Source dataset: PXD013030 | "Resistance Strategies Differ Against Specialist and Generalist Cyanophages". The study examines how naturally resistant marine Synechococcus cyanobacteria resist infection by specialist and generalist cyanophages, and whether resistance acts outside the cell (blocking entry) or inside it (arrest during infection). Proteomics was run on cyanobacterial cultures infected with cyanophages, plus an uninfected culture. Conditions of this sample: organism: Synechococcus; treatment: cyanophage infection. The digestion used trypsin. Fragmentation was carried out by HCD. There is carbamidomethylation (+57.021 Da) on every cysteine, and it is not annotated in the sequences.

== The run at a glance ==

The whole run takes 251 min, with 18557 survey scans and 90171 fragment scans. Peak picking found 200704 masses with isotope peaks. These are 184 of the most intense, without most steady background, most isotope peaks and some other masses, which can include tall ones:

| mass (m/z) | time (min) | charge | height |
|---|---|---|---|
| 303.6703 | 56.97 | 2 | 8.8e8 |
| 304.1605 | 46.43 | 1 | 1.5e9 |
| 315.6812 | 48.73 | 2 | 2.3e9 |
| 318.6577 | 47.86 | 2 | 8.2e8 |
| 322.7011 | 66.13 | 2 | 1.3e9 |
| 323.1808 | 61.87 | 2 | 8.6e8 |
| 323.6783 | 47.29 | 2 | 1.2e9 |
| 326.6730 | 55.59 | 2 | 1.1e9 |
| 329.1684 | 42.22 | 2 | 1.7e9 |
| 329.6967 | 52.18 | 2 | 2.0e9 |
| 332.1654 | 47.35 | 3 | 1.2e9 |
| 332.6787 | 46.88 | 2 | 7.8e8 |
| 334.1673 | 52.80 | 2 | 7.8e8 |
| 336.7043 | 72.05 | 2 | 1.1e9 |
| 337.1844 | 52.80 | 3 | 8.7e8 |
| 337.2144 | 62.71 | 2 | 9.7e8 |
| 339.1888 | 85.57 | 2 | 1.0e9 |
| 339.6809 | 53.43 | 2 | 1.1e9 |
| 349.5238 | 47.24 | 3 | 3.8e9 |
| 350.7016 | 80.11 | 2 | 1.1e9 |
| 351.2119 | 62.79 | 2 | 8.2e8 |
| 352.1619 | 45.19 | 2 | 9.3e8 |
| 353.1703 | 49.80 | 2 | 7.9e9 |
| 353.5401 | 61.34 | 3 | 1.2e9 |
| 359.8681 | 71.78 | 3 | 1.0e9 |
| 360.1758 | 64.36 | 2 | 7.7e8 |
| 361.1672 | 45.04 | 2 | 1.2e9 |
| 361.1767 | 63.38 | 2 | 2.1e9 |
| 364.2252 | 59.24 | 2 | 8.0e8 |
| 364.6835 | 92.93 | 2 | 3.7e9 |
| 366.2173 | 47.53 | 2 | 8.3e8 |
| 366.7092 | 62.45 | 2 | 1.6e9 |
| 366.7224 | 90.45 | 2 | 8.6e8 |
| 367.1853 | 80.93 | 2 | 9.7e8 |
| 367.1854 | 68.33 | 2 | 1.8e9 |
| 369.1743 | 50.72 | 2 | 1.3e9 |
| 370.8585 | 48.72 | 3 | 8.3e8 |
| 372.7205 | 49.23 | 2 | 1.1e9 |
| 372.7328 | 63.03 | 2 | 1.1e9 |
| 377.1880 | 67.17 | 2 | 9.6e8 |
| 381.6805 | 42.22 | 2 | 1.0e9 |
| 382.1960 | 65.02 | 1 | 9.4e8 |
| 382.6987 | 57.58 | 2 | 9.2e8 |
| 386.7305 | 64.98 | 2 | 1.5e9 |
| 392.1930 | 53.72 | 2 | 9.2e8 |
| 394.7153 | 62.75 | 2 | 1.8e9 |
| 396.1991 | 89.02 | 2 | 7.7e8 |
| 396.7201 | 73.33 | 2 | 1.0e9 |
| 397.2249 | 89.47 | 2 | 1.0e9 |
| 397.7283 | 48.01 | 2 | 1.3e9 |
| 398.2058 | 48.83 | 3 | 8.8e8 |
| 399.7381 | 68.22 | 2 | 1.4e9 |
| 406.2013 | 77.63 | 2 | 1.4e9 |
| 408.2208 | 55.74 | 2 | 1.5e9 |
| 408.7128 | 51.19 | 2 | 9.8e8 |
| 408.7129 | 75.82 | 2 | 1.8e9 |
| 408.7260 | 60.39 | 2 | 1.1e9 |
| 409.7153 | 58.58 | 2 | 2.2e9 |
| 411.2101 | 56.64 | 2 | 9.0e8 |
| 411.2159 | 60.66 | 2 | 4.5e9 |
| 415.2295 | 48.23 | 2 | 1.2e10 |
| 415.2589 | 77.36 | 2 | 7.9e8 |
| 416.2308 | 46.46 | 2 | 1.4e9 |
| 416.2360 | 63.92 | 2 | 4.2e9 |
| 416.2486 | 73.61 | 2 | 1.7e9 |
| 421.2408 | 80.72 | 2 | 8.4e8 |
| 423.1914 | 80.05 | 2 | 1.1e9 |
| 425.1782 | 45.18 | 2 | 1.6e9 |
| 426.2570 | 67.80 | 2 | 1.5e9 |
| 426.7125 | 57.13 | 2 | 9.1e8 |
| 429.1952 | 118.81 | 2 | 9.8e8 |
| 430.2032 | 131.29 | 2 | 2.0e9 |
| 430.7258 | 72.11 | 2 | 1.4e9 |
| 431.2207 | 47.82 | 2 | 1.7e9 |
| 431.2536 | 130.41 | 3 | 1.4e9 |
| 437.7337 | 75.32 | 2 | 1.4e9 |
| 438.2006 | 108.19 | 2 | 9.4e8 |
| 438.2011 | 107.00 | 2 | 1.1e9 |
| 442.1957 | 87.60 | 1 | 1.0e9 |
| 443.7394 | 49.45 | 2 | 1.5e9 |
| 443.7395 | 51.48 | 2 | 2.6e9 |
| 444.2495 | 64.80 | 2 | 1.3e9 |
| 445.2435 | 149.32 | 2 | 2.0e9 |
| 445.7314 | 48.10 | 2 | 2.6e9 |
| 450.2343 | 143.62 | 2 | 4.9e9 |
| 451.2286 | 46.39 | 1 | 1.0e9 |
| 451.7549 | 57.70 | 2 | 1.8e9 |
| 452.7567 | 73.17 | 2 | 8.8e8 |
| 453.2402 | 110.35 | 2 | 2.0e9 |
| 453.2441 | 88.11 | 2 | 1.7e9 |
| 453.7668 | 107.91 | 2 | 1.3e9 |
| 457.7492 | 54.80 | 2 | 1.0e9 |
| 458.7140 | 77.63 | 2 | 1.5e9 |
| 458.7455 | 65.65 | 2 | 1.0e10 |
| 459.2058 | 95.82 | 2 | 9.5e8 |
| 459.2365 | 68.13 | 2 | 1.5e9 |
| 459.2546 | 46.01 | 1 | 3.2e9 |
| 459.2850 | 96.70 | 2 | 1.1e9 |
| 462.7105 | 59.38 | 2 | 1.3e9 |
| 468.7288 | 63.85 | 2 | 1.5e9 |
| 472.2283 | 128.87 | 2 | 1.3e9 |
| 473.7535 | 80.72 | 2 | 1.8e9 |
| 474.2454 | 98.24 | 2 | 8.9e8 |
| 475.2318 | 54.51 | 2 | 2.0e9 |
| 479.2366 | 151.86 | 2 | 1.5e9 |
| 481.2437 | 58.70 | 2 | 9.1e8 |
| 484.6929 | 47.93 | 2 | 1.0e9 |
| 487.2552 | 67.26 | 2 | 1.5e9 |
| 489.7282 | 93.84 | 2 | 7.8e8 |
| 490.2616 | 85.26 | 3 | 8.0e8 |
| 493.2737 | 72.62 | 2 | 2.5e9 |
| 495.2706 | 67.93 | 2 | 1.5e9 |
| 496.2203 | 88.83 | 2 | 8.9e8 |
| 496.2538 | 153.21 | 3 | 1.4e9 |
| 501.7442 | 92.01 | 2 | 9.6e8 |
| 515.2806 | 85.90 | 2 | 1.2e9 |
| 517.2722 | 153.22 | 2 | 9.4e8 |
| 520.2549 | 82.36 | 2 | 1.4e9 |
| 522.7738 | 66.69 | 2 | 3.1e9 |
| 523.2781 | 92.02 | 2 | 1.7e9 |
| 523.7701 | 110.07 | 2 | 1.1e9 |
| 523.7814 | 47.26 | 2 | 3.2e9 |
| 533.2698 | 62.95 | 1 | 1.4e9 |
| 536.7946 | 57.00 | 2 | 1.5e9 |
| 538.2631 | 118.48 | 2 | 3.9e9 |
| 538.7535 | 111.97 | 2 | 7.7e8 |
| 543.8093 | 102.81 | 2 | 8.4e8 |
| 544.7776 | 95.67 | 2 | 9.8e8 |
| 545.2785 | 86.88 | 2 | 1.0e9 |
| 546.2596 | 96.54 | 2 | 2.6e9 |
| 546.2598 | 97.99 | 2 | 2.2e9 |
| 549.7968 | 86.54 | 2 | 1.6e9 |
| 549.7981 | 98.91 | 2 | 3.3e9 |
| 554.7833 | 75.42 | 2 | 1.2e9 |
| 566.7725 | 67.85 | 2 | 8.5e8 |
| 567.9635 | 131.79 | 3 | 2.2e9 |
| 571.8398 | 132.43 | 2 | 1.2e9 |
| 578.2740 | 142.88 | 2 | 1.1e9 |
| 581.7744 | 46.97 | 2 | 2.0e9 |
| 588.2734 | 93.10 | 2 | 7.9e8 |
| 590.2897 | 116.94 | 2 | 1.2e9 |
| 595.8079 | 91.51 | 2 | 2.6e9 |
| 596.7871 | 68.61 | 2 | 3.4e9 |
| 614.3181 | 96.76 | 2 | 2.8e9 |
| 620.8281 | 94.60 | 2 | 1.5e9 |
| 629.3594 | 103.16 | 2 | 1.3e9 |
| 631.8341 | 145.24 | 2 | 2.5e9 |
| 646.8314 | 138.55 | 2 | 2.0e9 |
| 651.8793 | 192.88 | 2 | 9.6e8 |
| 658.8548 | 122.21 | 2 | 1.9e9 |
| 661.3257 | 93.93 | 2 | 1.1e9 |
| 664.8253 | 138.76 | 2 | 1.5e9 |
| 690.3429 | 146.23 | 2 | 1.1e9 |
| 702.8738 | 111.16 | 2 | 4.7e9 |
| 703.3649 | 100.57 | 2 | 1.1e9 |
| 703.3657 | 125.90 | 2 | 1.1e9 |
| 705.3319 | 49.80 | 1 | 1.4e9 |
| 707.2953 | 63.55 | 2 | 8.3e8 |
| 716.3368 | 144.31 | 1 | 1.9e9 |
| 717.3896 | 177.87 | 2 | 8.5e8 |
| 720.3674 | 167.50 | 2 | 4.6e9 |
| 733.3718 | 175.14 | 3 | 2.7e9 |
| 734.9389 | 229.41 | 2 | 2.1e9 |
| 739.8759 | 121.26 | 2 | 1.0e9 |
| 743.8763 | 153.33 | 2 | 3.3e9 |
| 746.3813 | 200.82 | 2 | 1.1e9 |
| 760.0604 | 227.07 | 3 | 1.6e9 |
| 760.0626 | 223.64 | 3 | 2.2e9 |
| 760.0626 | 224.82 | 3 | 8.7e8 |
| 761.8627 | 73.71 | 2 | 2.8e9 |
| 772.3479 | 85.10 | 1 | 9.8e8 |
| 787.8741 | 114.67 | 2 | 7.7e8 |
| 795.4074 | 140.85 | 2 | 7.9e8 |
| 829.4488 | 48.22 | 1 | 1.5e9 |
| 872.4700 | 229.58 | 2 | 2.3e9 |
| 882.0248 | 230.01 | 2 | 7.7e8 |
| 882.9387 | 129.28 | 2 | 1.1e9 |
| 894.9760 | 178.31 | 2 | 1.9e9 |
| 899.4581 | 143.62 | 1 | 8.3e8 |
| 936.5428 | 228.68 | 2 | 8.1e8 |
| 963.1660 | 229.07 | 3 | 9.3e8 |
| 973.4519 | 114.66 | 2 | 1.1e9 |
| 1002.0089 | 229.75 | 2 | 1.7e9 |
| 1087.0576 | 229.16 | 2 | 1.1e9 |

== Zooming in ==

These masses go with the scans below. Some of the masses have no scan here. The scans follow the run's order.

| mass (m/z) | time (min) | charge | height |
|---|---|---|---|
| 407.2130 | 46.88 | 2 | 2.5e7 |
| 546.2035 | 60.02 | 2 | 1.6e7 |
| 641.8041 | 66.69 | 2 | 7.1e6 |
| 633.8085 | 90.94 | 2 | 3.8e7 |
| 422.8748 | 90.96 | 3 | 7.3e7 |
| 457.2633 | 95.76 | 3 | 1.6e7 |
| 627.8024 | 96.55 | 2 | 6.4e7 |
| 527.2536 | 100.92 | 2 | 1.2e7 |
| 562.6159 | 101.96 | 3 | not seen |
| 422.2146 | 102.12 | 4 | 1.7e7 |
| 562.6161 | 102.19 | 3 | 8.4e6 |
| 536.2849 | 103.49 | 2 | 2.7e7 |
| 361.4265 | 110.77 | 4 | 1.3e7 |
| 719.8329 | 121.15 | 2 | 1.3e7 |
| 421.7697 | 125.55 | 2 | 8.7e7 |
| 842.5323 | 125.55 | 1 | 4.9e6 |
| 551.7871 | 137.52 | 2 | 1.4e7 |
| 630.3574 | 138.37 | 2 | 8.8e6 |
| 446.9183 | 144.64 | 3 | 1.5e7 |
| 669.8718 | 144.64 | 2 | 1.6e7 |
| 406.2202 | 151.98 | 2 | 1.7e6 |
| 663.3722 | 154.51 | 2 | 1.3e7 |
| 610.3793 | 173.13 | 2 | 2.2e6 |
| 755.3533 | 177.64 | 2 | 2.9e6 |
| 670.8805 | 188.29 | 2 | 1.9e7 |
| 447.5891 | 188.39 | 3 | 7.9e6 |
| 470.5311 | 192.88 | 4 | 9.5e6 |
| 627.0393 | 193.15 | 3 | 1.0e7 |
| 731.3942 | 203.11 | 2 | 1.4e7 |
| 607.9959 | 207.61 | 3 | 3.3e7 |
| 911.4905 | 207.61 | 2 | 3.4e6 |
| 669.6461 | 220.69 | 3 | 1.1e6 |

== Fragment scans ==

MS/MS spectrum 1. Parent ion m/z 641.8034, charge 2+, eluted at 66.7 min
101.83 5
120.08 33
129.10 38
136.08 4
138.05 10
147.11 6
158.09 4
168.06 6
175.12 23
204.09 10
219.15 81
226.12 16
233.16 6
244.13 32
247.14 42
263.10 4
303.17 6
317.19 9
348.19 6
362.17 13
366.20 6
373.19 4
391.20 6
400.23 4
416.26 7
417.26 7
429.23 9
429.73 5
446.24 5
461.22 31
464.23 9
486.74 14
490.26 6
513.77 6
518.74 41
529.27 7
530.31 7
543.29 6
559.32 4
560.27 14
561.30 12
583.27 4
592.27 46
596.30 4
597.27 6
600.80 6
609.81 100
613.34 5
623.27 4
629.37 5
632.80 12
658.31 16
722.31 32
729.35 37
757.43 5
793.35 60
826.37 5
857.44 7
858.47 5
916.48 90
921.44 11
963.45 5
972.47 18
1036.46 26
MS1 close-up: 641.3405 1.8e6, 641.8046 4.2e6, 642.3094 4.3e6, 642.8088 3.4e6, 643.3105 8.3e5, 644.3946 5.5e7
Matched peaks:
| m/z | ion |
|---|---|
| 120.08 | Imm-F |
| 158.09 | y1-NH3 |
| 175.12 | y1 |
| 219.15 | a2 |
| 244.13 | int. DK |
| 247.14 | b2 |
| 263.10 | int. FD |
| 317.19 | y3 |
| 362.17 | b3 |
| 391.20 | int. FDK |
| 400.23 | y4-CH4SO |
| 429.23 | y8-CH4SO²⁺ |
| 461.22 | y8²⁺ |
| 464.23 | y4 |
| 486.74 | y9-CH4SO²⁺ |
| 490.26 | b4 |
| 518.74 | y9²⁺ |
| 529.27 | y5-CH4SO |
| 543.29 | b5-H2O |
| 560.27 | y10-CH4SO²⁺ |
| 561.30 | b5 |
| 583.27 | y10-H2O²⁺ |
| 592.27 | y10²⁺ |
| 609.81 | precursor-CH4SO²⁺ |
| 632.80 | precursor-H2O²⁺ |
| 658.31 | y6-CH4SO |
| 722.31 | y6 |
| 729.35 | y7-CH4SO |
| 793.35 | y7 |
| 857.44 | y8-CH4SO |
| 921.44 | y8 |
| 972.47 | y9-CH4SO |
| 1036.46 | y9 |
ID: VFDKAEEM(+15.99)AAR [99%]

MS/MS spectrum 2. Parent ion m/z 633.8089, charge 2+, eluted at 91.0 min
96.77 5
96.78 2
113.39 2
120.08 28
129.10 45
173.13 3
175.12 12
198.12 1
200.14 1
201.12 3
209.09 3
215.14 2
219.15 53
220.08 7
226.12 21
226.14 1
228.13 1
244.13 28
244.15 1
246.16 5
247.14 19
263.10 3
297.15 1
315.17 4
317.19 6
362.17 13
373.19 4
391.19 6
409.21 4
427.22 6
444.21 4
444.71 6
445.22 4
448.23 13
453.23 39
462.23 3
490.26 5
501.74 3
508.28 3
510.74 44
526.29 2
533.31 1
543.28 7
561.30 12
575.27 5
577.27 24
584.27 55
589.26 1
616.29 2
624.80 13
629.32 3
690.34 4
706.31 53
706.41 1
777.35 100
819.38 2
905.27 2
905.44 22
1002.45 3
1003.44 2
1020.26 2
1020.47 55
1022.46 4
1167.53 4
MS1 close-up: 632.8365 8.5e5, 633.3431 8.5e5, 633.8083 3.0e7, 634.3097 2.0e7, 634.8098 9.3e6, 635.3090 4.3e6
Against scan 1, this peptide measures about 15.99 Da lighter. The peaks in common include that scan's b2, b3, b4, b5, y1 and y3. Shifted by that mass, divided by the ion's charge: that scan's y4 to 448.23, y6 to 706.31, y7 to 777.35, y8 to 905.44, y8²⁺ to 453.23.
Matched peaks:
| m/z | ion |
|---|---|
| 120.08 | Imm-F |
| 175.12 | y1 |
| 200.14 | int. KA |
| 219.15 | a2 |
| 244.13 | int. DK |
| 246.16 | y2 |
| 247.14 | b2 |
| 263.10 | int. FD |
| 315.17 | int. DKA |
| 317.19 | y3 |
| 362.17 | b3 |
| 391.19 | int. FDK |
| 444.71 | y8-NH3²⁺ |
| 448.23 | y4 |
| 453.23 | y8²⁺ |
| 462.23 | int. FDKA |
| 490.26 | b4 |
| 501.74 | y9-H2O²⁺ |
| 510.74 | y9²⁺ |
| 543.28 | b5-H2O |
| 561.30 | b5 |
| 575.27 | y10-H2O²⁺ |
| 577.27 | y5 |
| 584.27 | y10²⁺ |
| 624.80 | precursor-H2O²⁺ |
| 690.34 | b6 |
| 706.31 | y6 |
| 777.35 | y7 |
| 819.38 | b7 |
| 905.44 | y8 |
| 1002.45 | y9-H2O |
| 1003.44 | b9-H2O |
| 1020.47 | y9 |
ID: VFDKAEEMAAR [99%]

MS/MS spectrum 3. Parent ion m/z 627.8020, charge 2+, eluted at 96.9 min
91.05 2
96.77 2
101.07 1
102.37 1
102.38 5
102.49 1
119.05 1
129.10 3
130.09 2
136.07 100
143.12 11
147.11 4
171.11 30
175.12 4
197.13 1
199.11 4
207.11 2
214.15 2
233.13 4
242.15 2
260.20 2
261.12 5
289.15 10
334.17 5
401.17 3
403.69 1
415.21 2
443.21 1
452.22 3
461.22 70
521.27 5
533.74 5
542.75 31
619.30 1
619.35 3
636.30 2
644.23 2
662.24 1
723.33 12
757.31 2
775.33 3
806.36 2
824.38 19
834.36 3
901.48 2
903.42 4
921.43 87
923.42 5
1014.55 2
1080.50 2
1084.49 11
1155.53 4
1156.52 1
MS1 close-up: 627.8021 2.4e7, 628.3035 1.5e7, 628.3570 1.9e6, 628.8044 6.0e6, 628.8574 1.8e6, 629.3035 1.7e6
Matched peaks:
| m/z | ion |
|---|---|
| 129.10 | y1-H2O |
| 130.09 | y1-NH3 |
| 136.07 | Imm-Y |
| 143.12 | a2 |
| 147.11 | y1 |
| 171.11 | b2 |
| 199.11 | int. PT |
| 233.13 | int. YP-CO |
| 260.20 | y2 |
| 261.12 | int. YP |
| 334.17 | b3 |
| 401.17 | int. PTSD |
| 403.69 | y7-H2O²⁺ |
| 452.22 | y8-H2O²⁺ |
| 461.22 | y8²⁺ |
| 521.27 | y4 |
| 533.74 | y9-H2O²⁺ |
| 542.75 | y9²⁺ |
| 619.30 | b6 |
| 636.30 | y5 |
| 662.24 | int. PTSDCT |
| 723.33 | y6 |
| 806.36 | y7-H2O |
| 824.38 | y7 |
| 903.42 | y8-H2O |
| 921.43 | y8 |
| 1084.49 | y9 |
| 1155.53 | y10 |
ID: VAYPTSDCTIK [99%]

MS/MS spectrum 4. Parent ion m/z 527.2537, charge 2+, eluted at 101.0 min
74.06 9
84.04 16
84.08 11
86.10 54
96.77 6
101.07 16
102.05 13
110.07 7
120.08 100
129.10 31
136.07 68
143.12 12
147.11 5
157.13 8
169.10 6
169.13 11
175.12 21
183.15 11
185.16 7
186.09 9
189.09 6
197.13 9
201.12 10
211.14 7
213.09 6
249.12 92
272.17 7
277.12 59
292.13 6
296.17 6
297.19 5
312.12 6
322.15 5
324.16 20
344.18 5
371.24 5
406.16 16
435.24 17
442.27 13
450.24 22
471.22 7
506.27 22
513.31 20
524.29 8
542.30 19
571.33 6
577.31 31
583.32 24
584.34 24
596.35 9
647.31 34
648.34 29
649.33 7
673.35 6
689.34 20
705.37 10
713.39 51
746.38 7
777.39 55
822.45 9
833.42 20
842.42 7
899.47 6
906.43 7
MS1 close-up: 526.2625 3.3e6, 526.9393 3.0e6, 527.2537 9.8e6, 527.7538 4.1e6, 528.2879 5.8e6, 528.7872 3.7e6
Matched peaks:
| m/z | ion |
|---|---|
| 84.04 | Imm-E-H2O |
| 86.10 | Imm-L/I |
| 102.05 | Imm-E |
| 120.08 | Imm-F |
| 175.12 | y1 |
| 201.12 | int. SL |
| 249.12 | a2 |
| 277.12 | b2 |
| 406.16 | b3 |
| 506.27 | y4 |
| 577.31 | y5 |
| 648.34 | y6 |
| 777.39 | y7 |
| 906.43 | y8 |
ID: FEEAASLMR [95%]

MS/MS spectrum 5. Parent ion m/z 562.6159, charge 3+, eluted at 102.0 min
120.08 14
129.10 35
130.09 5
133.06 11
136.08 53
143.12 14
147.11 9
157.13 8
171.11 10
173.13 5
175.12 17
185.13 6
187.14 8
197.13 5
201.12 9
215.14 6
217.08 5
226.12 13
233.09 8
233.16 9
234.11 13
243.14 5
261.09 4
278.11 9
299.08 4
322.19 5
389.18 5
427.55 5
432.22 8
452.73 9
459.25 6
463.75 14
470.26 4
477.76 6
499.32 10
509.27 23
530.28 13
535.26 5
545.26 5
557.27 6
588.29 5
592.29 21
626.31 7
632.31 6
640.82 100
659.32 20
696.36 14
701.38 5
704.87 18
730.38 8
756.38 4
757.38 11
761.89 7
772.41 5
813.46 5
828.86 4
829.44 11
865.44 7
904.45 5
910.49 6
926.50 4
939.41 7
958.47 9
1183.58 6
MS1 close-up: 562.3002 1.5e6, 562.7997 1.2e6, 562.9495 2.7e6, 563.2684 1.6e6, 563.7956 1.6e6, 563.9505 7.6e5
Matched peaks:
| m/z | ion |
|---|---|
| 120.08 | Imm-F |
| 136.08 | Imm-Y |
| 143.12 | int. GL-CO |
| 171.11 | int. GL |
| 175.12 | y1 |
| 226.12 | int. PQ |
| 243.14 | int. NK |
| 261.09 | b2-NH3 |
| 278.11 | b2 |
| 322.19 | y2 |
| 389.18 | b3-NH3 |
| 427.55 | y11³⁺ |
| 459.25 | y3 |
| 530.28 | y4 |
| 535.26 | y9-NH3²⁺ |
| 592.29 | y10²⁺ |
| 632.31 | y11-NH3²⁺ |
| 640.82 | y11²⁺ |
| 659.32 | y5 |
| 704.87 | y12²⁺ |
| 761.89 | y13²⁺ |
| 772.41 | y6 |
| 958.47 | y8 |
| 1183.58 | y10 |
ID: YNKPPQEGLEAHFR [99%]

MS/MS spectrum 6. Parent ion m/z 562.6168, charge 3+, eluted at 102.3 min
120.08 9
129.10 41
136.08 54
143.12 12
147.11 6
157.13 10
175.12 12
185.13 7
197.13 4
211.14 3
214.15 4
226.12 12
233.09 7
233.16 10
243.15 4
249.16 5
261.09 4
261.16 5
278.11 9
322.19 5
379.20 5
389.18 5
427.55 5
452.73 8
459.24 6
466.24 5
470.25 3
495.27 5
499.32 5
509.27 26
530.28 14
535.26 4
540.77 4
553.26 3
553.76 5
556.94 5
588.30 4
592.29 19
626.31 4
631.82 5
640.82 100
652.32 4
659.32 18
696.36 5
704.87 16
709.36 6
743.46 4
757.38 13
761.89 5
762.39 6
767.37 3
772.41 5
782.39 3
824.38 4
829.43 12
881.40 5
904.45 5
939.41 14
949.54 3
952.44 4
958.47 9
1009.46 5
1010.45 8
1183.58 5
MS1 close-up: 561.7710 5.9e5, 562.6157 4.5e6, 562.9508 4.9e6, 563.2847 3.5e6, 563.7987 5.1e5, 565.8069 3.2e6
Same precursor as scan 5 and at about the same time. Shared peaks include scan 5's y6, y8, y10, y10²⁺, y11²⁺, y11³⁺, y12²⁺ and y13²⁺.
Matched peaks:
| m/z | ion |
|---|---|
| 120.08 | Imm-F |
| 136.08 | Imm-Y |
| 175.12 | y1 |
| 226.12 | int. PQ |
| 243.15 | int. NK |
| 261.09 | b2-NH3 |
| 278.11 | b2 |
| 322.19 | y2 |
| 389.18 | b3-NH3 |
| 427.55 | y11³⁺ |
| 459.24 | y3 |
| 470.25 | y12³⁺ |
| 530.28 | y4 |
| 535.26 | y9-NH3²⁺ |
| 556.94 | precursor-NH3³⁺ |
| 592.29 | y10²⁺ |
| 631.82 | y11-H2O²⁺ |
| 640.82 | y11²⁺ |
| 659.32 | y5 |
| 696.36 | y12-NH3²⁺ |
| 704.87 | y12²⁺ |
| 761.89 | y13²⁺ |
| 762.39 | y13²⁺ M+1 |
| 772.41 | y6 |
| 829.43 | y7 |
| 958.47 | y8 |
| 1183.58 | y10 |
ID: YNKPPQEGLEAHFR [99%]

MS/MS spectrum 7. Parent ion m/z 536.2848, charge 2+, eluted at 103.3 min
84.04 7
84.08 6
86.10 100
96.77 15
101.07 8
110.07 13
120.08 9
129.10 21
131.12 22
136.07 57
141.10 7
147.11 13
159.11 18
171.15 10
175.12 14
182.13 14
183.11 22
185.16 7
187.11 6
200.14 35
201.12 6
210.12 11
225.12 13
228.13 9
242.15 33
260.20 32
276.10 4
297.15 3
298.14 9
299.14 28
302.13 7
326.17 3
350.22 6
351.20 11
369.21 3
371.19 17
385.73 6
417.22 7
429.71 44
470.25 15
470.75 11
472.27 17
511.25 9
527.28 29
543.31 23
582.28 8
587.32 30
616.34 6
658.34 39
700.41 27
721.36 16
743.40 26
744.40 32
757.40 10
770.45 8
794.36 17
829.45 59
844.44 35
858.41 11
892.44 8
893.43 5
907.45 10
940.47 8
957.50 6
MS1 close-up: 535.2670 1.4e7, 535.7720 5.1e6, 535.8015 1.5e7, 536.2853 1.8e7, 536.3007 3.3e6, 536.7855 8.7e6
Matched peaks:
| m/z | ion |
|---|---|
| 84.04 | Imm-Q-NH3 |
| 84.08 | Imm-K-NH3 |
| 86.10 | Imm-L/I |
| 101.07 | a1 |
| 129.10 | y1-H2O |
| 147.11 | y1 |
| 200.14 | a2 |
| 210.12 | b2-H2O |
| 228.13 | b2 |
| 260.20 | y2 |
| 297.15 | b3-H2O |
| 298.14 | b3-NH3 |
| 302.13 | int. SVD |
| 326.17 | int. PDI |
| 472.27 | y4 |
| 511.25 | b5-H2O |
| 527.28 | precursor-H2O²⁺ |
| 543.31 | y5 |
| 582.28 | b6-H2O |
| 658.34 | y6 |
| 757.40 | y7 |
| 794.36 | b8-H2O |
| 844.44 | y8 |
| 907.45 | b9-H2O |
ID: QVSVDAPDIK [99%]

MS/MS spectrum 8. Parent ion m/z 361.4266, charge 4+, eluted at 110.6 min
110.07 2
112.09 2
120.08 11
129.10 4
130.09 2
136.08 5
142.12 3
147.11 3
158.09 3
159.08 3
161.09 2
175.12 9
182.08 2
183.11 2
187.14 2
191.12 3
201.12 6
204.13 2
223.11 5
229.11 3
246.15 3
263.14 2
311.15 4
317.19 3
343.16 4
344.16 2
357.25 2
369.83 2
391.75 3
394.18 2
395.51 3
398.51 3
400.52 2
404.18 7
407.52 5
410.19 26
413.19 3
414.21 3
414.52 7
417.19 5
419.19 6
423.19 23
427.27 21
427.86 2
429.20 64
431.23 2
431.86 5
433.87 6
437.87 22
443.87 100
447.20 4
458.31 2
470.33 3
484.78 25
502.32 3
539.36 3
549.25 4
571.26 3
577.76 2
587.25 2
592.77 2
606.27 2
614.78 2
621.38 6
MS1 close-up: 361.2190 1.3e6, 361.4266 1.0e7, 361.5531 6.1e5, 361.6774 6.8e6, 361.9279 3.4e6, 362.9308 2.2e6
Matched peaks: no assignments
ID: unidentified

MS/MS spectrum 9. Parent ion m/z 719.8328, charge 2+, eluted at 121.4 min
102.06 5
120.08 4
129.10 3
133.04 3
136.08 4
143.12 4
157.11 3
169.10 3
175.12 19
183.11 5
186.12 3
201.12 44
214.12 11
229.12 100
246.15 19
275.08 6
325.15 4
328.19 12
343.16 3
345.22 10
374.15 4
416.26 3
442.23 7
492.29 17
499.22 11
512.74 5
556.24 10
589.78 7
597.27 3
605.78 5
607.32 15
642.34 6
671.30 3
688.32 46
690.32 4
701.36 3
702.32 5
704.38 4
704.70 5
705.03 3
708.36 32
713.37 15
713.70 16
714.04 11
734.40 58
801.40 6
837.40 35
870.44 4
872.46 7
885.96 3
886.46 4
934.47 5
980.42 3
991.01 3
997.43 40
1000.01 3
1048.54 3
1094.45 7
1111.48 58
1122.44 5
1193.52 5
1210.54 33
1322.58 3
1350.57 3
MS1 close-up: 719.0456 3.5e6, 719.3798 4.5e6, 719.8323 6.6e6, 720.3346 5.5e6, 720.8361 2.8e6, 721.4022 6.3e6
Matched peaks:
| m/z | ion |
|---|---|
| 102.06 | Imm-E |
| 120.08 | Imm-F |
| 133.04 | Imm-C(cam) |
| 157.11 | y1-H2O |
| 175.12 | y1 |
| 186.12 | int. VN-CO |
| 201.12 | a2 |
| 214.12 | int. VN |
| 229.12 | b2 |
| 246.15 | y2 |
| 275.08 | int. NC |
| 325.15 | int. EVN-H2O |
| 328.19 | b3 |
| 343.16 | int. EVN |
| 345.22 | y3 |
| 374.15 | int. VNC |
| 442.23 | b4 |
| 492.29 | y4 |
| 499.22 | y8²⁺ |
| 556.24 | y9²⁺ |
| 605.78 | y10²⁺ |
| 607.32 | y5 |
| 708.36 | y6 |
| 837.40 | y7 |
| 980.42 | y8-NH3 |
| 997.43 | y8 |
| 1094.45 | b9 |
| 1111.48 | y9 |
| 1210.54 | y10 |
ID: VEVNCETDFVAR [99%]

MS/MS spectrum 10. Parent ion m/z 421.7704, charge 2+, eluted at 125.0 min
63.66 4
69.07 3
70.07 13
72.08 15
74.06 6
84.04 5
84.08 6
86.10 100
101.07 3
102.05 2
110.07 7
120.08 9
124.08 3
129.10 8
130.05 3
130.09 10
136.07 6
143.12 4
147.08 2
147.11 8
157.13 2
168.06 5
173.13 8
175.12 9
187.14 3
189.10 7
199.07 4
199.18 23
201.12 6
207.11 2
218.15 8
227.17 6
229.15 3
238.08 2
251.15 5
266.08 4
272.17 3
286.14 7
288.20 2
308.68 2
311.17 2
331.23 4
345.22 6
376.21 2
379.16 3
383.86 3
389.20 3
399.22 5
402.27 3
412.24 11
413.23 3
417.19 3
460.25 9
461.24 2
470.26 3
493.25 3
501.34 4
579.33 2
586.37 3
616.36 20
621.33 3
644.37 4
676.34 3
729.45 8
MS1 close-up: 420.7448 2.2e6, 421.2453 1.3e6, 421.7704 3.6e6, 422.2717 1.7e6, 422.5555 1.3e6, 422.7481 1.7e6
Matched peaks:
| m/z | ion |
|---|---|
| 72.08 | Imm-V |
| 84.08 | Imm-K-NH3 |
| 86.10 | Imm-L/I |
| 129.10 | y1-H2O |
| 130.09 | y1-NH3 |
| 147.11 | y1 |
| 199.18 | a2 |
| 201.12 | y2-NH3 |
| 218.15 | y2 |
| 227.17 | b2 |
| 286.14 | int. DVA |
| 331.23 | y3 |
| 399.22 | int. LDVA |
| 402.27 | y4 |
| 501.34 | y5 |
| 616.36 | y6 |
| 729.45 | y7 |
ID: ILDVALAK [99%]

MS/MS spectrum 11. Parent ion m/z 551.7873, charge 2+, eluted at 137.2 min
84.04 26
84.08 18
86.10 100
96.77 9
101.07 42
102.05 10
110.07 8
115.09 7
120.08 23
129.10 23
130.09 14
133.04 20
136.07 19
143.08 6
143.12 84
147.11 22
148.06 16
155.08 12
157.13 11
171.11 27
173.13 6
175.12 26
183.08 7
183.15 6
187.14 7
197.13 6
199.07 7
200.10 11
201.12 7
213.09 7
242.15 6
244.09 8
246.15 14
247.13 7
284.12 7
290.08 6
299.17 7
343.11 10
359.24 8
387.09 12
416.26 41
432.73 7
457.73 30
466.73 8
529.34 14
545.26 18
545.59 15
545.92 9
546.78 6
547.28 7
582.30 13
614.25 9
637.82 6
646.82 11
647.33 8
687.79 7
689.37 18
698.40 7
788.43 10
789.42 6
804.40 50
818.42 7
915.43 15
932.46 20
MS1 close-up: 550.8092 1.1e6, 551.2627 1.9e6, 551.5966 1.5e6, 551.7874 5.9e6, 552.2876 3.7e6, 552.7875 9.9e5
Matched peaks:
| m/z | ion |
|---|---|
| 84.04 | Imm-Q-NH3 |
| 86.10 | Imm-L/I |
| 101.07 | Imm-Q |
| 133.04 | Imm-C(cam) |
| 143.12 | a2 |
| 171.11 | b2 |
| 175.12 | y1 |
| 242.15 | int. LQ |
| 244.09 | int. QD |
| 246.15 | y2 |
| 299.17 | b3 |
| 359.24 | y3 |
| 416.26 | y4 |
| 457.73 | y8-H2O²⁺ |
| 466.73 | y8²⁺ |
| 529.34 | y5 |
| 689.37 | y6 |
| 804.40 | y7 |
| 915.43 | y8-NH3 |
| 932.46 | y8 |
ID: GLQDCLGIAR [99%]

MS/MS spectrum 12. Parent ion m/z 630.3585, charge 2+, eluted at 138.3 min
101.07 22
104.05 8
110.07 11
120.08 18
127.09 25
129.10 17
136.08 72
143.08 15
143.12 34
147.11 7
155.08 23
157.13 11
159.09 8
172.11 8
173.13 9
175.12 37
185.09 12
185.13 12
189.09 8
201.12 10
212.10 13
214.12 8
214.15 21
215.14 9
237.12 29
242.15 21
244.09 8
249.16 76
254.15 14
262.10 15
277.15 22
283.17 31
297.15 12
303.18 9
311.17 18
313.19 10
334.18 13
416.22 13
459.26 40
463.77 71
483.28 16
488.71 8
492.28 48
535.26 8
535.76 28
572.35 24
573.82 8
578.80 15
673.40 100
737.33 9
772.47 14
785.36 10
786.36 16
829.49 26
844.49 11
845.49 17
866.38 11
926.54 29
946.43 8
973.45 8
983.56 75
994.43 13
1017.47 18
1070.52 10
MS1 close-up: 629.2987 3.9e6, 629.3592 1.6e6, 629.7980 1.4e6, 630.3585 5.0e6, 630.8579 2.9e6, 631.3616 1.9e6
Matched peaks:
| m/z | ion |
|---|---|
| 101.07 | Imm-Q |
| 127.09 | int. GP-CO |
| 136.08 | Imm-Y |
| 155.08 | int. GP |
| 173.13 | int. VT-CO |
| 175.12 | y1 |
| 201.12 | int. VT |
| 212.10 | int. GPG |
| 215.14 | int. TL |
| 249.16 | a2 |
| 254.15 | int. PGV |
| 277.15 | b2 |
| 303.18 | y2 |
| 311.17 | int. GPGV |
| 334.18 | b3 |
| 459.26 | y4 |
| 463.77 | y9²⁺ |
| 483.28 | y10-H2O²⁺ |
| 492.28 | y10²⁺ |
| 572.35 | y5 |
| 573.82 | y11²⁺ |
| 673.40 | y6 |
| 772.47 | y7 |
| 829.49 | y8 |
| 926.54 | y9 |
| 983.56 | y10 |
ID: LYGPGVTLGVQR [99%]

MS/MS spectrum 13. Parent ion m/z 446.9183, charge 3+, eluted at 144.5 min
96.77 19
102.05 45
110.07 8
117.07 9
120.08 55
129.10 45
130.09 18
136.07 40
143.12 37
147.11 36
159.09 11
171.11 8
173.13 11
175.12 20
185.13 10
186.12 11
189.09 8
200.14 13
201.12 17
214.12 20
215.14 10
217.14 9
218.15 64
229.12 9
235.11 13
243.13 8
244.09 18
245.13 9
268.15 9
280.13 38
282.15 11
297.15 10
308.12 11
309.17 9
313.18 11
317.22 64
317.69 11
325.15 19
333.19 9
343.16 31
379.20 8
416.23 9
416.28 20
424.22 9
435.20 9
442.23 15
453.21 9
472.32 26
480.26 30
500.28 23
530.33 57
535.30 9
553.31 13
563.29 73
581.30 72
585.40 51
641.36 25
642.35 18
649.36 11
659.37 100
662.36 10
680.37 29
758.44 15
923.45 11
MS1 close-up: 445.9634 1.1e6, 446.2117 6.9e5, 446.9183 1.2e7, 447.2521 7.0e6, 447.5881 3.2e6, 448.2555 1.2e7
Matched peaks:
| m/z | ion |
|---|---|
| 102.05 | Imm-E |
| 120.08 | Imm-F |
| 129.10 | y1-H2O |
| 130.09 | y1-NH3 |
| 143.12 | int. VA-CO |
| 147.11 | y1 |
| 171.11 | int. VA |
| 186.12 | int. NV-CO |
| 200.14 | y2-H2O |
| 201.12 | y2-NH3 |
| 214.12 | int. NV |
| 218.15 | y2 |
| 229.12 | int. VE |
| 244.09 | int. EN |
| 282.15 | b5-H2O²⁺ |
| 313.18 | int. NVV |
| 317.22 | y3 |
| 325.15 | int. VEN-H2O |
| 333.19 | b3 |
| 343.16 | int. VEN |
| 416.28 | y4 |
| 442.23 | int. VENV |
| 453.21 | int. FGFT |
| 480.26 | b4 |
| 530.33 | y5 |
| 553.31 | a5 |
| 563.29 | b5-H2O |
| 581.30 | b5 |
| 641.36 | y6-H2O |
| 659.37 | y6 |
| 662.36 | b6-H2O |
| 680.37 | b6 |
| 758.44 | y7 |
| 923.45 | b8 |
ID: KFGFTVENVVAK [99%]

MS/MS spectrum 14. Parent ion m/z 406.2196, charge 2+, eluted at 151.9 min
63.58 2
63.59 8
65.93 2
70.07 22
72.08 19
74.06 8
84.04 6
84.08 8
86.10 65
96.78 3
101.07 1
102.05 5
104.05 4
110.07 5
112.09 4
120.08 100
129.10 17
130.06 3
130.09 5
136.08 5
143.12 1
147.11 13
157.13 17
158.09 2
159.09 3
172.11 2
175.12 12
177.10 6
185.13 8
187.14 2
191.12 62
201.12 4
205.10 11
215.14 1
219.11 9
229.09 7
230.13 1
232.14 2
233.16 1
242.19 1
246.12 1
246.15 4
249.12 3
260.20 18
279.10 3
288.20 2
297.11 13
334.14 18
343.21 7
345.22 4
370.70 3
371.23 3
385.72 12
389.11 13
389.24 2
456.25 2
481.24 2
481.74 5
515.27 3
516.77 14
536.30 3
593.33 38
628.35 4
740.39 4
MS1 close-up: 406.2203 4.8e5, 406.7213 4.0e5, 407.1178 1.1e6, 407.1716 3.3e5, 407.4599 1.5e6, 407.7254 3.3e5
Matched peaks:
| m/z | ion |
|---|---|
| 84.04 | Imm-E-H2O |
| 84.08 | Imm-K-NH3 |
| 86.10 | Imm-L/I |
| 102.05 | Imm-E |
| 120.08 | Imm-F |
| 129.10 | y1-H2O |
| 130.09 | y1-NH3 |
| 147.11 | y1 |
| 177.10 | int. FG-CO |
| 191.12 | a2 |
| 205.10 | int. FG |
| 219.11 | b2 |
| 242.19 | y2-H2O |
| 260.20 | y2 |
| 334.14 | int. GFE |
| 370.70 | y6²⁺ |
| 371.23 | y3-H2O |
| 389.24 | y3 |
| 536.30 | y4 |
| 593.33 | y5 |
| 740.39 | y6 |
ID: AFGFEIK [50%]; alternatively AFGFELK [50%]

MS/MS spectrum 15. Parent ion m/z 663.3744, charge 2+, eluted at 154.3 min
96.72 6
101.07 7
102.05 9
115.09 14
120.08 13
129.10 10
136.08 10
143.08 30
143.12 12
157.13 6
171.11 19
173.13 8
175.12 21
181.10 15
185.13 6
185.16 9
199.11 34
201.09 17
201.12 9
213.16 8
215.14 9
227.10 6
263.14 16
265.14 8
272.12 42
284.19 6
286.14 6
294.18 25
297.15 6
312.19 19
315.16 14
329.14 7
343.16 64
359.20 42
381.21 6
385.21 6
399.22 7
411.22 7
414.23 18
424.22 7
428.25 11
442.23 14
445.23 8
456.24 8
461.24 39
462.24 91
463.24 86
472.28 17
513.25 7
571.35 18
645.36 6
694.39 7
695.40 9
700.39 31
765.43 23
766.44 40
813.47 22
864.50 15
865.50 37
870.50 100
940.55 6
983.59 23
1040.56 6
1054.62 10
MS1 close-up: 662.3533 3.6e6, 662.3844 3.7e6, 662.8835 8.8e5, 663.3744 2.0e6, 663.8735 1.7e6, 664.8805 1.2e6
Matched peaks:
| m/z | ion |
|---|---|
| 102.05 | Imm-E |
| 115.09 | a2 |
| 143.08 | b2 |
| 175.12 | y1 |
| 272.12 | int. AAE |
| 284.19 | int. LGI |
| 315.16 | a4 |
| 343.16 | b4 |
| 359.20 | y3 |
| 385.21 | int. AAEL |
| 399.22 | int. GIEV |
| 428.25 | a5 |
| 456.24 | b5 |
| 472.28 | y4 |
| 571.35 | y5 |
| 700.39 | y6 |
| 813.47 | y7 |
| 870.50 | y8 |
| 983.59 | y9 |
ID: AAAELGIEVIPSR [80%]; alternatively AAEALGIEVIPSR [20%]

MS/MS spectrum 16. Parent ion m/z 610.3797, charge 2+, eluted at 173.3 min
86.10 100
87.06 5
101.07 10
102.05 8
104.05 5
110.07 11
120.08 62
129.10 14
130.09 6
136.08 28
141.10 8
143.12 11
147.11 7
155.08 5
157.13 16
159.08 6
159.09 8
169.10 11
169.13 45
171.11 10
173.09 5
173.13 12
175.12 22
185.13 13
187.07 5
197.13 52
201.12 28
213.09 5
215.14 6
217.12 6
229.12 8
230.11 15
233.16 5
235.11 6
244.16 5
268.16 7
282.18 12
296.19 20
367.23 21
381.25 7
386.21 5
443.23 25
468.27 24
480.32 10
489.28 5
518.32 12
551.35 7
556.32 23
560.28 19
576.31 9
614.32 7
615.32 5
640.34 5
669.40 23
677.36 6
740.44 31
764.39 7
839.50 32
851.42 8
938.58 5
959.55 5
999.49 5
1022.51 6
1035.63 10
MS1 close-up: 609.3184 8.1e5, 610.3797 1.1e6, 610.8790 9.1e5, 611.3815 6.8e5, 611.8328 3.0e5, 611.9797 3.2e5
Matched peaks:
| m/z | ion |
|---|---|
| 86.10 | Imm-L/I |
| 87.06 | Imm-N |
| 157.13 | a2 |
| 185.13 | b2 |
| 213.09 | y2-NH3 |
| 230.11 | y2 |
| 282.18 | b3 |
| 296.19 | int. PVV |
| 367.23 | int. PVVA |
| 381.25 | b4 |
| 386.21 | y3 |
| 443.23 | y4 |
| 480.32 | b5 |
| 518.32 | y10²⁺ |
| 551.35 | b6 |
| 556.32 | y5 |
| 669.40 | y6 |
| 740.44 | y7 |
| 839.50 | y8 |
| 938.58 | y9 |
| 1035.63 | y10 |
ID: ALPVVAIIGRPN [99%]

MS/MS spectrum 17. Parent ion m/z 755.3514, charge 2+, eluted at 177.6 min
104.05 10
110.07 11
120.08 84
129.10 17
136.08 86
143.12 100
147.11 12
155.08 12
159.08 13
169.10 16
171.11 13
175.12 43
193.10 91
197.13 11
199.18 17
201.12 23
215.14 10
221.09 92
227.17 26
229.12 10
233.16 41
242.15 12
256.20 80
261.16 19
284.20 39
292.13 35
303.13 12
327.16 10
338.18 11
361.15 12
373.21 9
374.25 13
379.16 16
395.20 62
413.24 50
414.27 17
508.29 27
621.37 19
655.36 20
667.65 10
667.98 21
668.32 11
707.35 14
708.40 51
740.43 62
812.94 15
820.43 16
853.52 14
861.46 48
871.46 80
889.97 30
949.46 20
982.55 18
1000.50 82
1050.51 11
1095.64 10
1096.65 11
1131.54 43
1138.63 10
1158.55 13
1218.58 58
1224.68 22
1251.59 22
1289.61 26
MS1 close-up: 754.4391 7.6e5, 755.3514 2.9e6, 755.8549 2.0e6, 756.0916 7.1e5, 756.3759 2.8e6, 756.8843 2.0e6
Matched peaks:
| m/z | ion |
|---|---|
| 104.05 | Imm-M |
| 136.08 | Imm-Y |
| 143.12 | int. IG-CO |
| 159.08 | int. AS |
| 171.11 | int. IG |
| 175.12 | y1 |
| 193.10 | a2 |
| 199.18 | int. LI-CO |
| 201.12 | int. SL |
| 221.09 | b2 |
| 227.17 | int. LI |
| 284.20 | int. LIG |
| 292.13 | b3 |
| 338.18 | y2 |
| 361.15 | b4-H2O |
| 379.16 | b4 |
| 395.20 | y3 |
| 508.29 | y4 |
| 621.37 | y5 |
| 708.40 | y6 |
| 871.46 | y7 |
| 1000.50 | y8 |
| 1131.54 | y9 |
| 1218.58 | y10 |
| 1289.61 | y11 |
ID: GYASMEYSLIGYR [99%]

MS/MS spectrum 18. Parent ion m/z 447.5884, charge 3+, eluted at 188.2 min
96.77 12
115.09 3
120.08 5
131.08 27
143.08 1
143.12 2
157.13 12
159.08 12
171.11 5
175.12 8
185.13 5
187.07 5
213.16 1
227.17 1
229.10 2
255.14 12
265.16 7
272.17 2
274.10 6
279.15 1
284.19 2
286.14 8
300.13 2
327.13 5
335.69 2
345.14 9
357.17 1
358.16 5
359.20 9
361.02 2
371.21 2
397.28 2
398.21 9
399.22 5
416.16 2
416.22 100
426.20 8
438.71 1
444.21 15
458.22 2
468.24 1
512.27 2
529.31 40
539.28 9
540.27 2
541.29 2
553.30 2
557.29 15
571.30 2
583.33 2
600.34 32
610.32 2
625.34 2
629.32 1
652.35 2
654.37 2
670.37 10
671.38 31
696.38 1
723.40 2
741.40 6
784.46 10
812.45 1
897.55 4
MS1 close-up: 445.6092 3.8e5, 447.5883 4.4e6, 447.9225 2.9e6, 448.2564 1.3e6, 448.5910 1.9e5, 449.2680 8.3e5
Matched peaks:
| m/z | ion |
|---|---|
| 115.09 | int. AA-CO |
| 131.08 | a2 |
| 143.08 | int. AA |
| 143.12 | int. AV-CO |
| 157.13 | int. LA-CO |
| 159.08 | b2 |
| 171.11 | int. AV |
| 185.13 | int. LA |
| 187.07 | int. DA |
| 227.17 | int. LL |
| 265.16 | y5²⁺ |
| 274.10 | b3 |
| 286.14 | int. DAV |
| 327.13 | b4-H2O |
| 345.14 | b4 |
| 357.17 | int. AIGD |
| 398.21 | y4-H2O |
| 426.20 | b5-H2O |
| 444.21 | b5 |
| 512.27 | y5-NH3 |
| 529.31 | y5 |
| 539.28 | b6-H2O |
| 557.29 | b6 |
| 583.33 | y12-NH3²⁺ |
| 600.34 | y6 |
| 652.35 | b7-H2O |
| 670.37 | b7 |
| 671.38 | y7 |
| 723.40 | b8-H2O |
| 741.40 | b8 |
| 784.46 | y8 |
| 812.45 | b9 |
| 897.55 | y9 |
ID: ASDAVLLAAIGDPK [90%]

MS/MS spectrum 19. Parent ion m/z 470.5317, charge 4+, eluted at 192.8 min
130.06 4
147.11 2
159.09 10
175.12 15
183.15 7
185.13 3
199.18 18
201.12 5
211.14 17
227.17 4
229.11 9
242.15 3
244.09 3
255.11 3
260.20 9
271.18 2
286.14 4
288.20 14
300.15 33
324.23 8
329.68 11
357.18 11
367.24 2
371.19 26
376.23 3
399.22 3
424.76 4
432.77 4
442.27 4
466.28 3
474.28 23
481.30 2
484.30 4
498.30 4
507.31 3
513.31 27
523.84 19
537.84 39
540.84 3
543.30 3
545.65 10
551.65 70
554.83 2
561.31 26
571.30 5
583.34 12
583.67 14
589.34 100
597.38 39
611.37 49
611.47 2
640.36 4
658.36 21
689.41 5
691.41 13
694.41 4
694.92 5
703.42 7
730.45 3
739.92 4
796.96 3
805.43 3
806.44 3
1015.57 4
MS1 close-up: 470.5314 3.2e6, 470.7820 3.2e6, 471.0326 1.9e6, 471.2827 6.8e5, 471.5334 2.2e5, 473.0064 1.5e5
Matched peaks:
| m/z | ion |
|---|---|
| 159.09 | Imm-W |
| 175.12 | y1 |
| 183.15 | int. PL-CO |
| 199.18 | a2 |
| 211.14 | int. PL |
| 227.17 | b2 |
| 271.18 | y2-NH3 |
| 288.20 | y2 |
| 329.68 | y5²⁺ |
| 367.24 | int. RPL |
| 432.77 | b7²⁺ |
| 466.28 | precursor-NH3⁴⁺ |
| 474.28 | y3 |
| 481.30 | b8²⁺ |
| 498.30 | b4 |
| 513.31 | y12³⁺ |
| 537.84 | b9²⁺ |
| 543.30 | y4-H2O |
| 551.65 | y13³⁺ |
| 561.31 | y4 |
| 589.34 | y14³⁺ |
| 611.37 | b10²⁺ |
| 640.36 | y5-H2O |
| 658.36 | y5 |
| 691.41 | y11²⁺ |
| 694.41 | b12-H2O²⁺ |
| 694.92 | b12-H2O²⁺ M+1 |
| 703.42 | b12²⁺ |
| 805.43 | y6 |
| 1015.57 | y8 |
ID: LIDRPLRPLFPSWLR [99%]

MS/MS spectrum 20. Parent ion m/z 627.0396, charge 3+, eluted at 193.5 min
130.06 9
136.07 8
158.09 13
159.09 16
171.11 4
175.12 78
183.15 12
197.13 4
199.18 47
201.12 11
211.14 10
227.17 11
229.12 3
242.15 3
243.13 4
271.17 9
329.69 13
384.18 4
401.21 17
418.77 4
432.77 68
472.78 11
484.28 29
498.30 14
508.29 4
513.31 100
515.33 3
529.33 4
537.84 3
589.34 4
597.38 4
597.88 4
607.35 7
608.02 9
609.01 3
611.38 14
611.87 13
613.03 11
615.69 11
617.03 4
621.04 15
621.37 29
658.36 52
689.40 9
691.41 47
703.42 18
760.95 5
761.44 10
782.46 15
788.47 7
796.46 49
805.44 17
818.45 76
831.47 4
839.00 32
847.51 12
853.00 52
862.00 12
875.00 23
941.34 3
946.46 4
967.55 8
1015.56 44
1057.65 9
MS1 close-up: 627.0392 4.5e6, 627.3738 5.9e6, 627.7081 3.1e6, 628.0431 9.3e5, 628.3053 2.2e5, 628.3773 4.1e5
Same neutral mass as scan 19, in a different charge state. Shared peaks include scan 19's y1, y5, y5²⁺, y6, y8, y11²⁺, y12³⁺ and y14³⁺.
Matched peaks:
| m/z | ion |
|---|---|
| 158.09 | y1-NH3 |
| 159.09 | Imm-W |
| 175.12 | y1 |
| 183.15 | int. PL-CO |
| 199.18 | a2 |
| 201.12 | int. ID-CO |
| 211.14 | int. PL |
| 227.17 | b2 |
| 229.12 | int. ID |
| 271.17 | y2-NH3 |
| 329.69 | y5²⁺ |
| 432.77 | b7²⁺ |
| 472.78 | b8-NH3²⁺ |
| 498.30 | b4 |
| 508.29 | y8²⁺ |
| 513.31 | y12³⁺ |
| 529.33 | b9-NH3²⁺ |
| 537.84 | b9²⁺ |
| 589.34 | y14³⁺ |
| 611.38 | b10²⁺ |
| 621.04 | precursor-H2O³⁺ |
| 621.37 | precursor-NH3³⁺ |
| 658.36 | y5 |
| 691.41 | y11²⁺ |
| 703.42 | b12²⁺ |
| 760.95 | y12-NH3²⁺ |
| 796.46 | b13²⁺ |
| 805.44 | y6 |
| 818.45 | y13-NH3²⁺ |
| 847.51 | b7-NH3 |
| 853.00 | b14²⁺ |
| 875.00 | y14-NH3²⁺ |
| 1015.56 | y8 |
| 1057.65 | b9-NH3 |
ID: LIDRPLRPLFPSWLR [99%]

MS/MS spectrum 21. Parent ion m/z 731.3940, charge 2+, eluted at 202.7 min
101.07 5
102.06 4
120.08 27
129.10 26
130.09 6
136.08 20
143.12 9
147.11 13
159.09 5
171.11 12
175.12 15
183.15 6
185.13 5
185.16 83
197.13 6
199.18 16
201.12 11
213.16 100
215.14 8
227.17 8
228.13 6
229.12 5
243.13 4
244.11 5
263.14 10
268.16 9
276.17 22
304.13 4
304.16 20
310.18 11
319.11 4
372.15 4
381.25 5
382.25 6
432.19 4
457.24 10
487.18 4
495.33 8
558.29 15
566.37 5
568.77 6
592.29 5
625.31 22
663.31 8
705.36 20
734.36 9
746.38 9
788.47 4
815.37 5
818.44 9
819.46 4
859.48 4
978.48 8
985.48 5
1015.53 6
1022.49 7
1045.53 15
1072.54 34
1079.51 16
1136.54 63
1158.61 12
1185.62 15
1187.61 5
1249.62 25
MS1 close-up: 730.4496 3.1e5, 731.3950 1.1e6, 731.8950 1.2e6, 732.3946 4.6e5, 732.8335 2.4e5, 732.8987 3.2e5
Matched peaks:
| m/z | ion |
|---|---|
| 120.08 | Imm-F |
| 129.10 | y1-H2O |
| 130.09 | y1-NH3 |
| 136.08 | Imm-Y |
| 143.12 | int. IG-CO |
| 147.11 | y1 |
| 171.11 | int. IG |
| 185.16 | a2 |
| 199.18 | int. LI-CO |
| 213.16 | b2 |
| 227.17 | int. LI |
| 228.13 | int. IGG |
| 310.18 | y2 |
| 319.11 | int. GGGM(+15.99) |
| 457.24 | y3 |
| 558.29 | y4 |
| 568.77 | y10²⁺ |
| 625.31 | y11²⁺ |
| 705.36 | y5 |
| 818.44 | y6 |
| 1015.53 | y9-CH4SO |
| 1022.49 | y8 |
| 1072.54 | y10-CH4SO |
| 1079.51 | y9 |
| 1136.54 | y10 |
| 1185.62 | y11-CH4SO |
| 1249.62 | y11 |
ID: VLIGGGM(+15.99)IFTFYK [99%]

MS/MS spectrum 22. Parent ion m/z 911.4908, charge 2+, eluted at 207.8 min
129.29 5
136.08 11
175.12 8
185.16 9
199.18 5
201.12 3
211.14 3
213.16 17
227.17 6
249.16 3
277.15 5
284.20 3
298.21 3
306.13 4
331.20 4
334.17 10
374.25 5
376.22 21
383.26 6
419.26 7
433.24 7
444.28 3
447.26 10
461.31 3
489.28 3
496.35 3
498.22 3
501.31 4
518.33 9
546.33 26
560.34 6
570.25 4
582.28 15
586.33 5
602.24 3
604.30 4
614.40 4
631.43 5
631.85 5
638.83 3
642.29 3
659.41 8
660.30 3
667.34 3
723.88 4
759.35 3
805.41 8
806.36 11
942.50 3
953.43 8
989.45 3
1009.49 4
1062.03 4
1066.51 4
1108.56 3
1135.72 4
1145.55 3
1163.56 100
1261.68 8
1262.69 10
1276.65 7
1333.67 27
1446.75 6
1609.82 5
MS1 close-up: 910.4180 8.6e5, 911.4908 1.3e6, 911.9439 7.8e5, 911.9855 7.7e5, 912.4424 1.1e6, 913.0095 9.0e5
Matched peaks:
| m/z | ion |
|---|---|
| 136.08 | Imm-Y |
| 175.12 | y1 |
| 185.16 | a2 |
| 211.14 | int. LP |
| 213.16 | b2 |
| 249.16 | int. YL-CO |
| 277.15 | int. YL |
| 284.20 | int. LGL |
| 334.17 | int. YLG |
| 374.25 | y3 |
| 376.22 | b3 |
| 433.24 | int. VYLG |
| 447.26 | int. YLGL |
| 489.28 | y4 |
| 518.33 | a5 |
| 546.33 | b5 |
| 582.28 | y10²⁺ |
| 604.30 | y5 |
| 638.83 | y11²⁺ |
| 659.41 | b6 |
| 667.34 | y12²⁺ |
| 723.88 | y13²⁺ |
| 805.41 | y14²⁺ |
| 806.36 | y7 |
| 953.43 | y8 |
| 1066.51 | y9 |
| 1145.55 | y10-H2O |
| 1163.56 | y10 |
| 1276.65 | y11 |
| 1333.67 | y12 |
| 1446.75 | y13 |
| 1609.82 | y14 |
ID: IVYLGLPLFSDDDAKR [99%]

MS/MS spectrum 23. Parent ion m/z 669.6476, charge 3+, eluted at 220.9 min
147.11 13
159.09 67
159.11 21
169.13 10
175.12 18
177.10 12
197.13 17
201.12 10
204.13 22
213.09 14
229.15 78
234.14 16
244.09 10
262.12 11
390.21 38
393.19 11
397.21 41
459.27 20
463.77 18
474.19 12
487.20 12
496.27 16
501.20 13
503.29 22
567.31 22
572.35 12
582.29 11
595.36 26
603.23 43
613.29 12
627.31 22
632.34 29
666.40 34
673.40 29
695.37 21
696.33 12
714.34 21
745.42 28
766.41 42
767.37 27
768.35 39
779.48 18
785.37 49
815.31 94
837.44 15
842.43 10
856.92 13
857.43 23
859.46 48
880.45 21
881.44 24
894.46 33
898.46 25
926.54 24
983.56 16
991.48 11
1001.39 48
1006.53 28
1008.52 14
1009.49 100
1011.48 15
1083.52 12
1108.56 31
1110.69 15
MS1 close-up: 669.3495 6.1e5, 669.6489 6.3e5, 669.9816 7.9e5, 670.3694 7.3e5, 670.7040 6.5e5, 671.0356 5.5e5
Matched peaks:
| m/z | ion |
|---|---|
| 147.11 | y1 |
| 159.09 | Imm-W |
| 204.13 | y2 |
| 390.21 | y3 |
| 474.19 | b4 |
| 501.20 | b8²⁺ |
| 503.29 | y4 |
| 603.23 | b5 |
| 632.34 | y5 |
| 745.42 | y6 |
| 767.37 | y12²⁺ |
| 815.31 | b7 |
| 842.43 | y7-NH3 |
| 859.46 | y7 |
| 1001.39 | b8 |
| 1006.53 | y8 |
ID: SRDDEPDWFNLEIWGK [99%]

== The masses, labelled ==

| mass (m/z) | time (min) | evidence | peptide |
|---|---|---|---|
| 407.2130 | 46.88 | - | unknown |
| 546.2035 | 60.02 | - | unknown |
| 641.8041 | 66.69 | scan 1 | VFDKAEEM(+15.99)AAR |
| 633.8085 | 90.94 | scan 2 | VFDKAEEMAAR |
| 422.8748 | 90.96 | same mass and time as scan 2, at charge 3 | VFDKAEEMAAR |
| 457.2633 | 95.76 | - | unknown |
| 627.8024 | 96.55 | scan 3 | VAYPTSDCTIK |
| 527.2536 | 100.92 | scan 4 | FEEAASLMR |
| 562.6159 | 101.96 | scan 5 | YNKPPQEGLEAHFR |
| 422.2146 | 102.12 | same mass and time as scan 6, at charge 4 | YNKPPQEGLEAHFR |
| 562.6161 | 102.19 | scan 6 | YNKPPQEGLEAHFR |
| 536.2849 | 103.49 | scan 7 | QVSVDAPDIK |
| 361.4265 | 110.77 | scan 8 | unknown |
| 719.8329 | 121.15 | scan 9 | VEVNCETDFVAR |
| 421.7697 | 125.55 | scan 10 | ILDVALAK |
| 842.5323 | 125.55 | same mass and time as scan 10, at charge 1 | ILDVALAK |
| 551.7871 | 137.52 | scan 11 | GLQDCLGIAR |
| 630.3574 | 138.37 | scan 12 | LYGPGVTLGVQR |
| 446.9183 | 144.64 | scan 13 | KFGFTVENVVAK |
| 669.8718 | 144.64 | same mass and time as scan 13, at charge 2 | KFGFTVENVVAK |
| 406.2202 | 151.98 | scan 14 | AFGFEIK (I or L uncertain) |
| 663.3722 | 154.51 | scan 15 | AAAELGIEVIPSR (uncertain) |
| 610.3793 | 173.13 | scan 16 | ALPVVAIIGRPN |
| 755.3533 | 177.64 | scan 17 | GYASMEYSLIGYR |
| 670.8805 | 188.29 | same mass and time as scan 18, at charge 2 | ASDAVLLAAIGDPK |
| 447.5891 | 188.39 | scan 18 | ASDAVLLAAIGDPK |
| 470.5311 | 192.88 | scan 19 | LIDRPLRPLFPSWLR |
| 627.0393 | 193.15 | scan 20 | LIDRPLRPLFPSWLR |
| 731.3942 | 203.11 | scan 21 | VLIGGGM(+15.99)IFTFYK |
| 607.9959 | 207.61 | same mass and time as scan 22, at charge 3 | IVYLGLPLFSDDDAKR |
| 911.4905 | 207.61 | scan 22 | IVYLGLPLFSDDDAKR |
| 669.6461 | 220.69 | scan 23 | SRDDEPDWFNLEIWGK |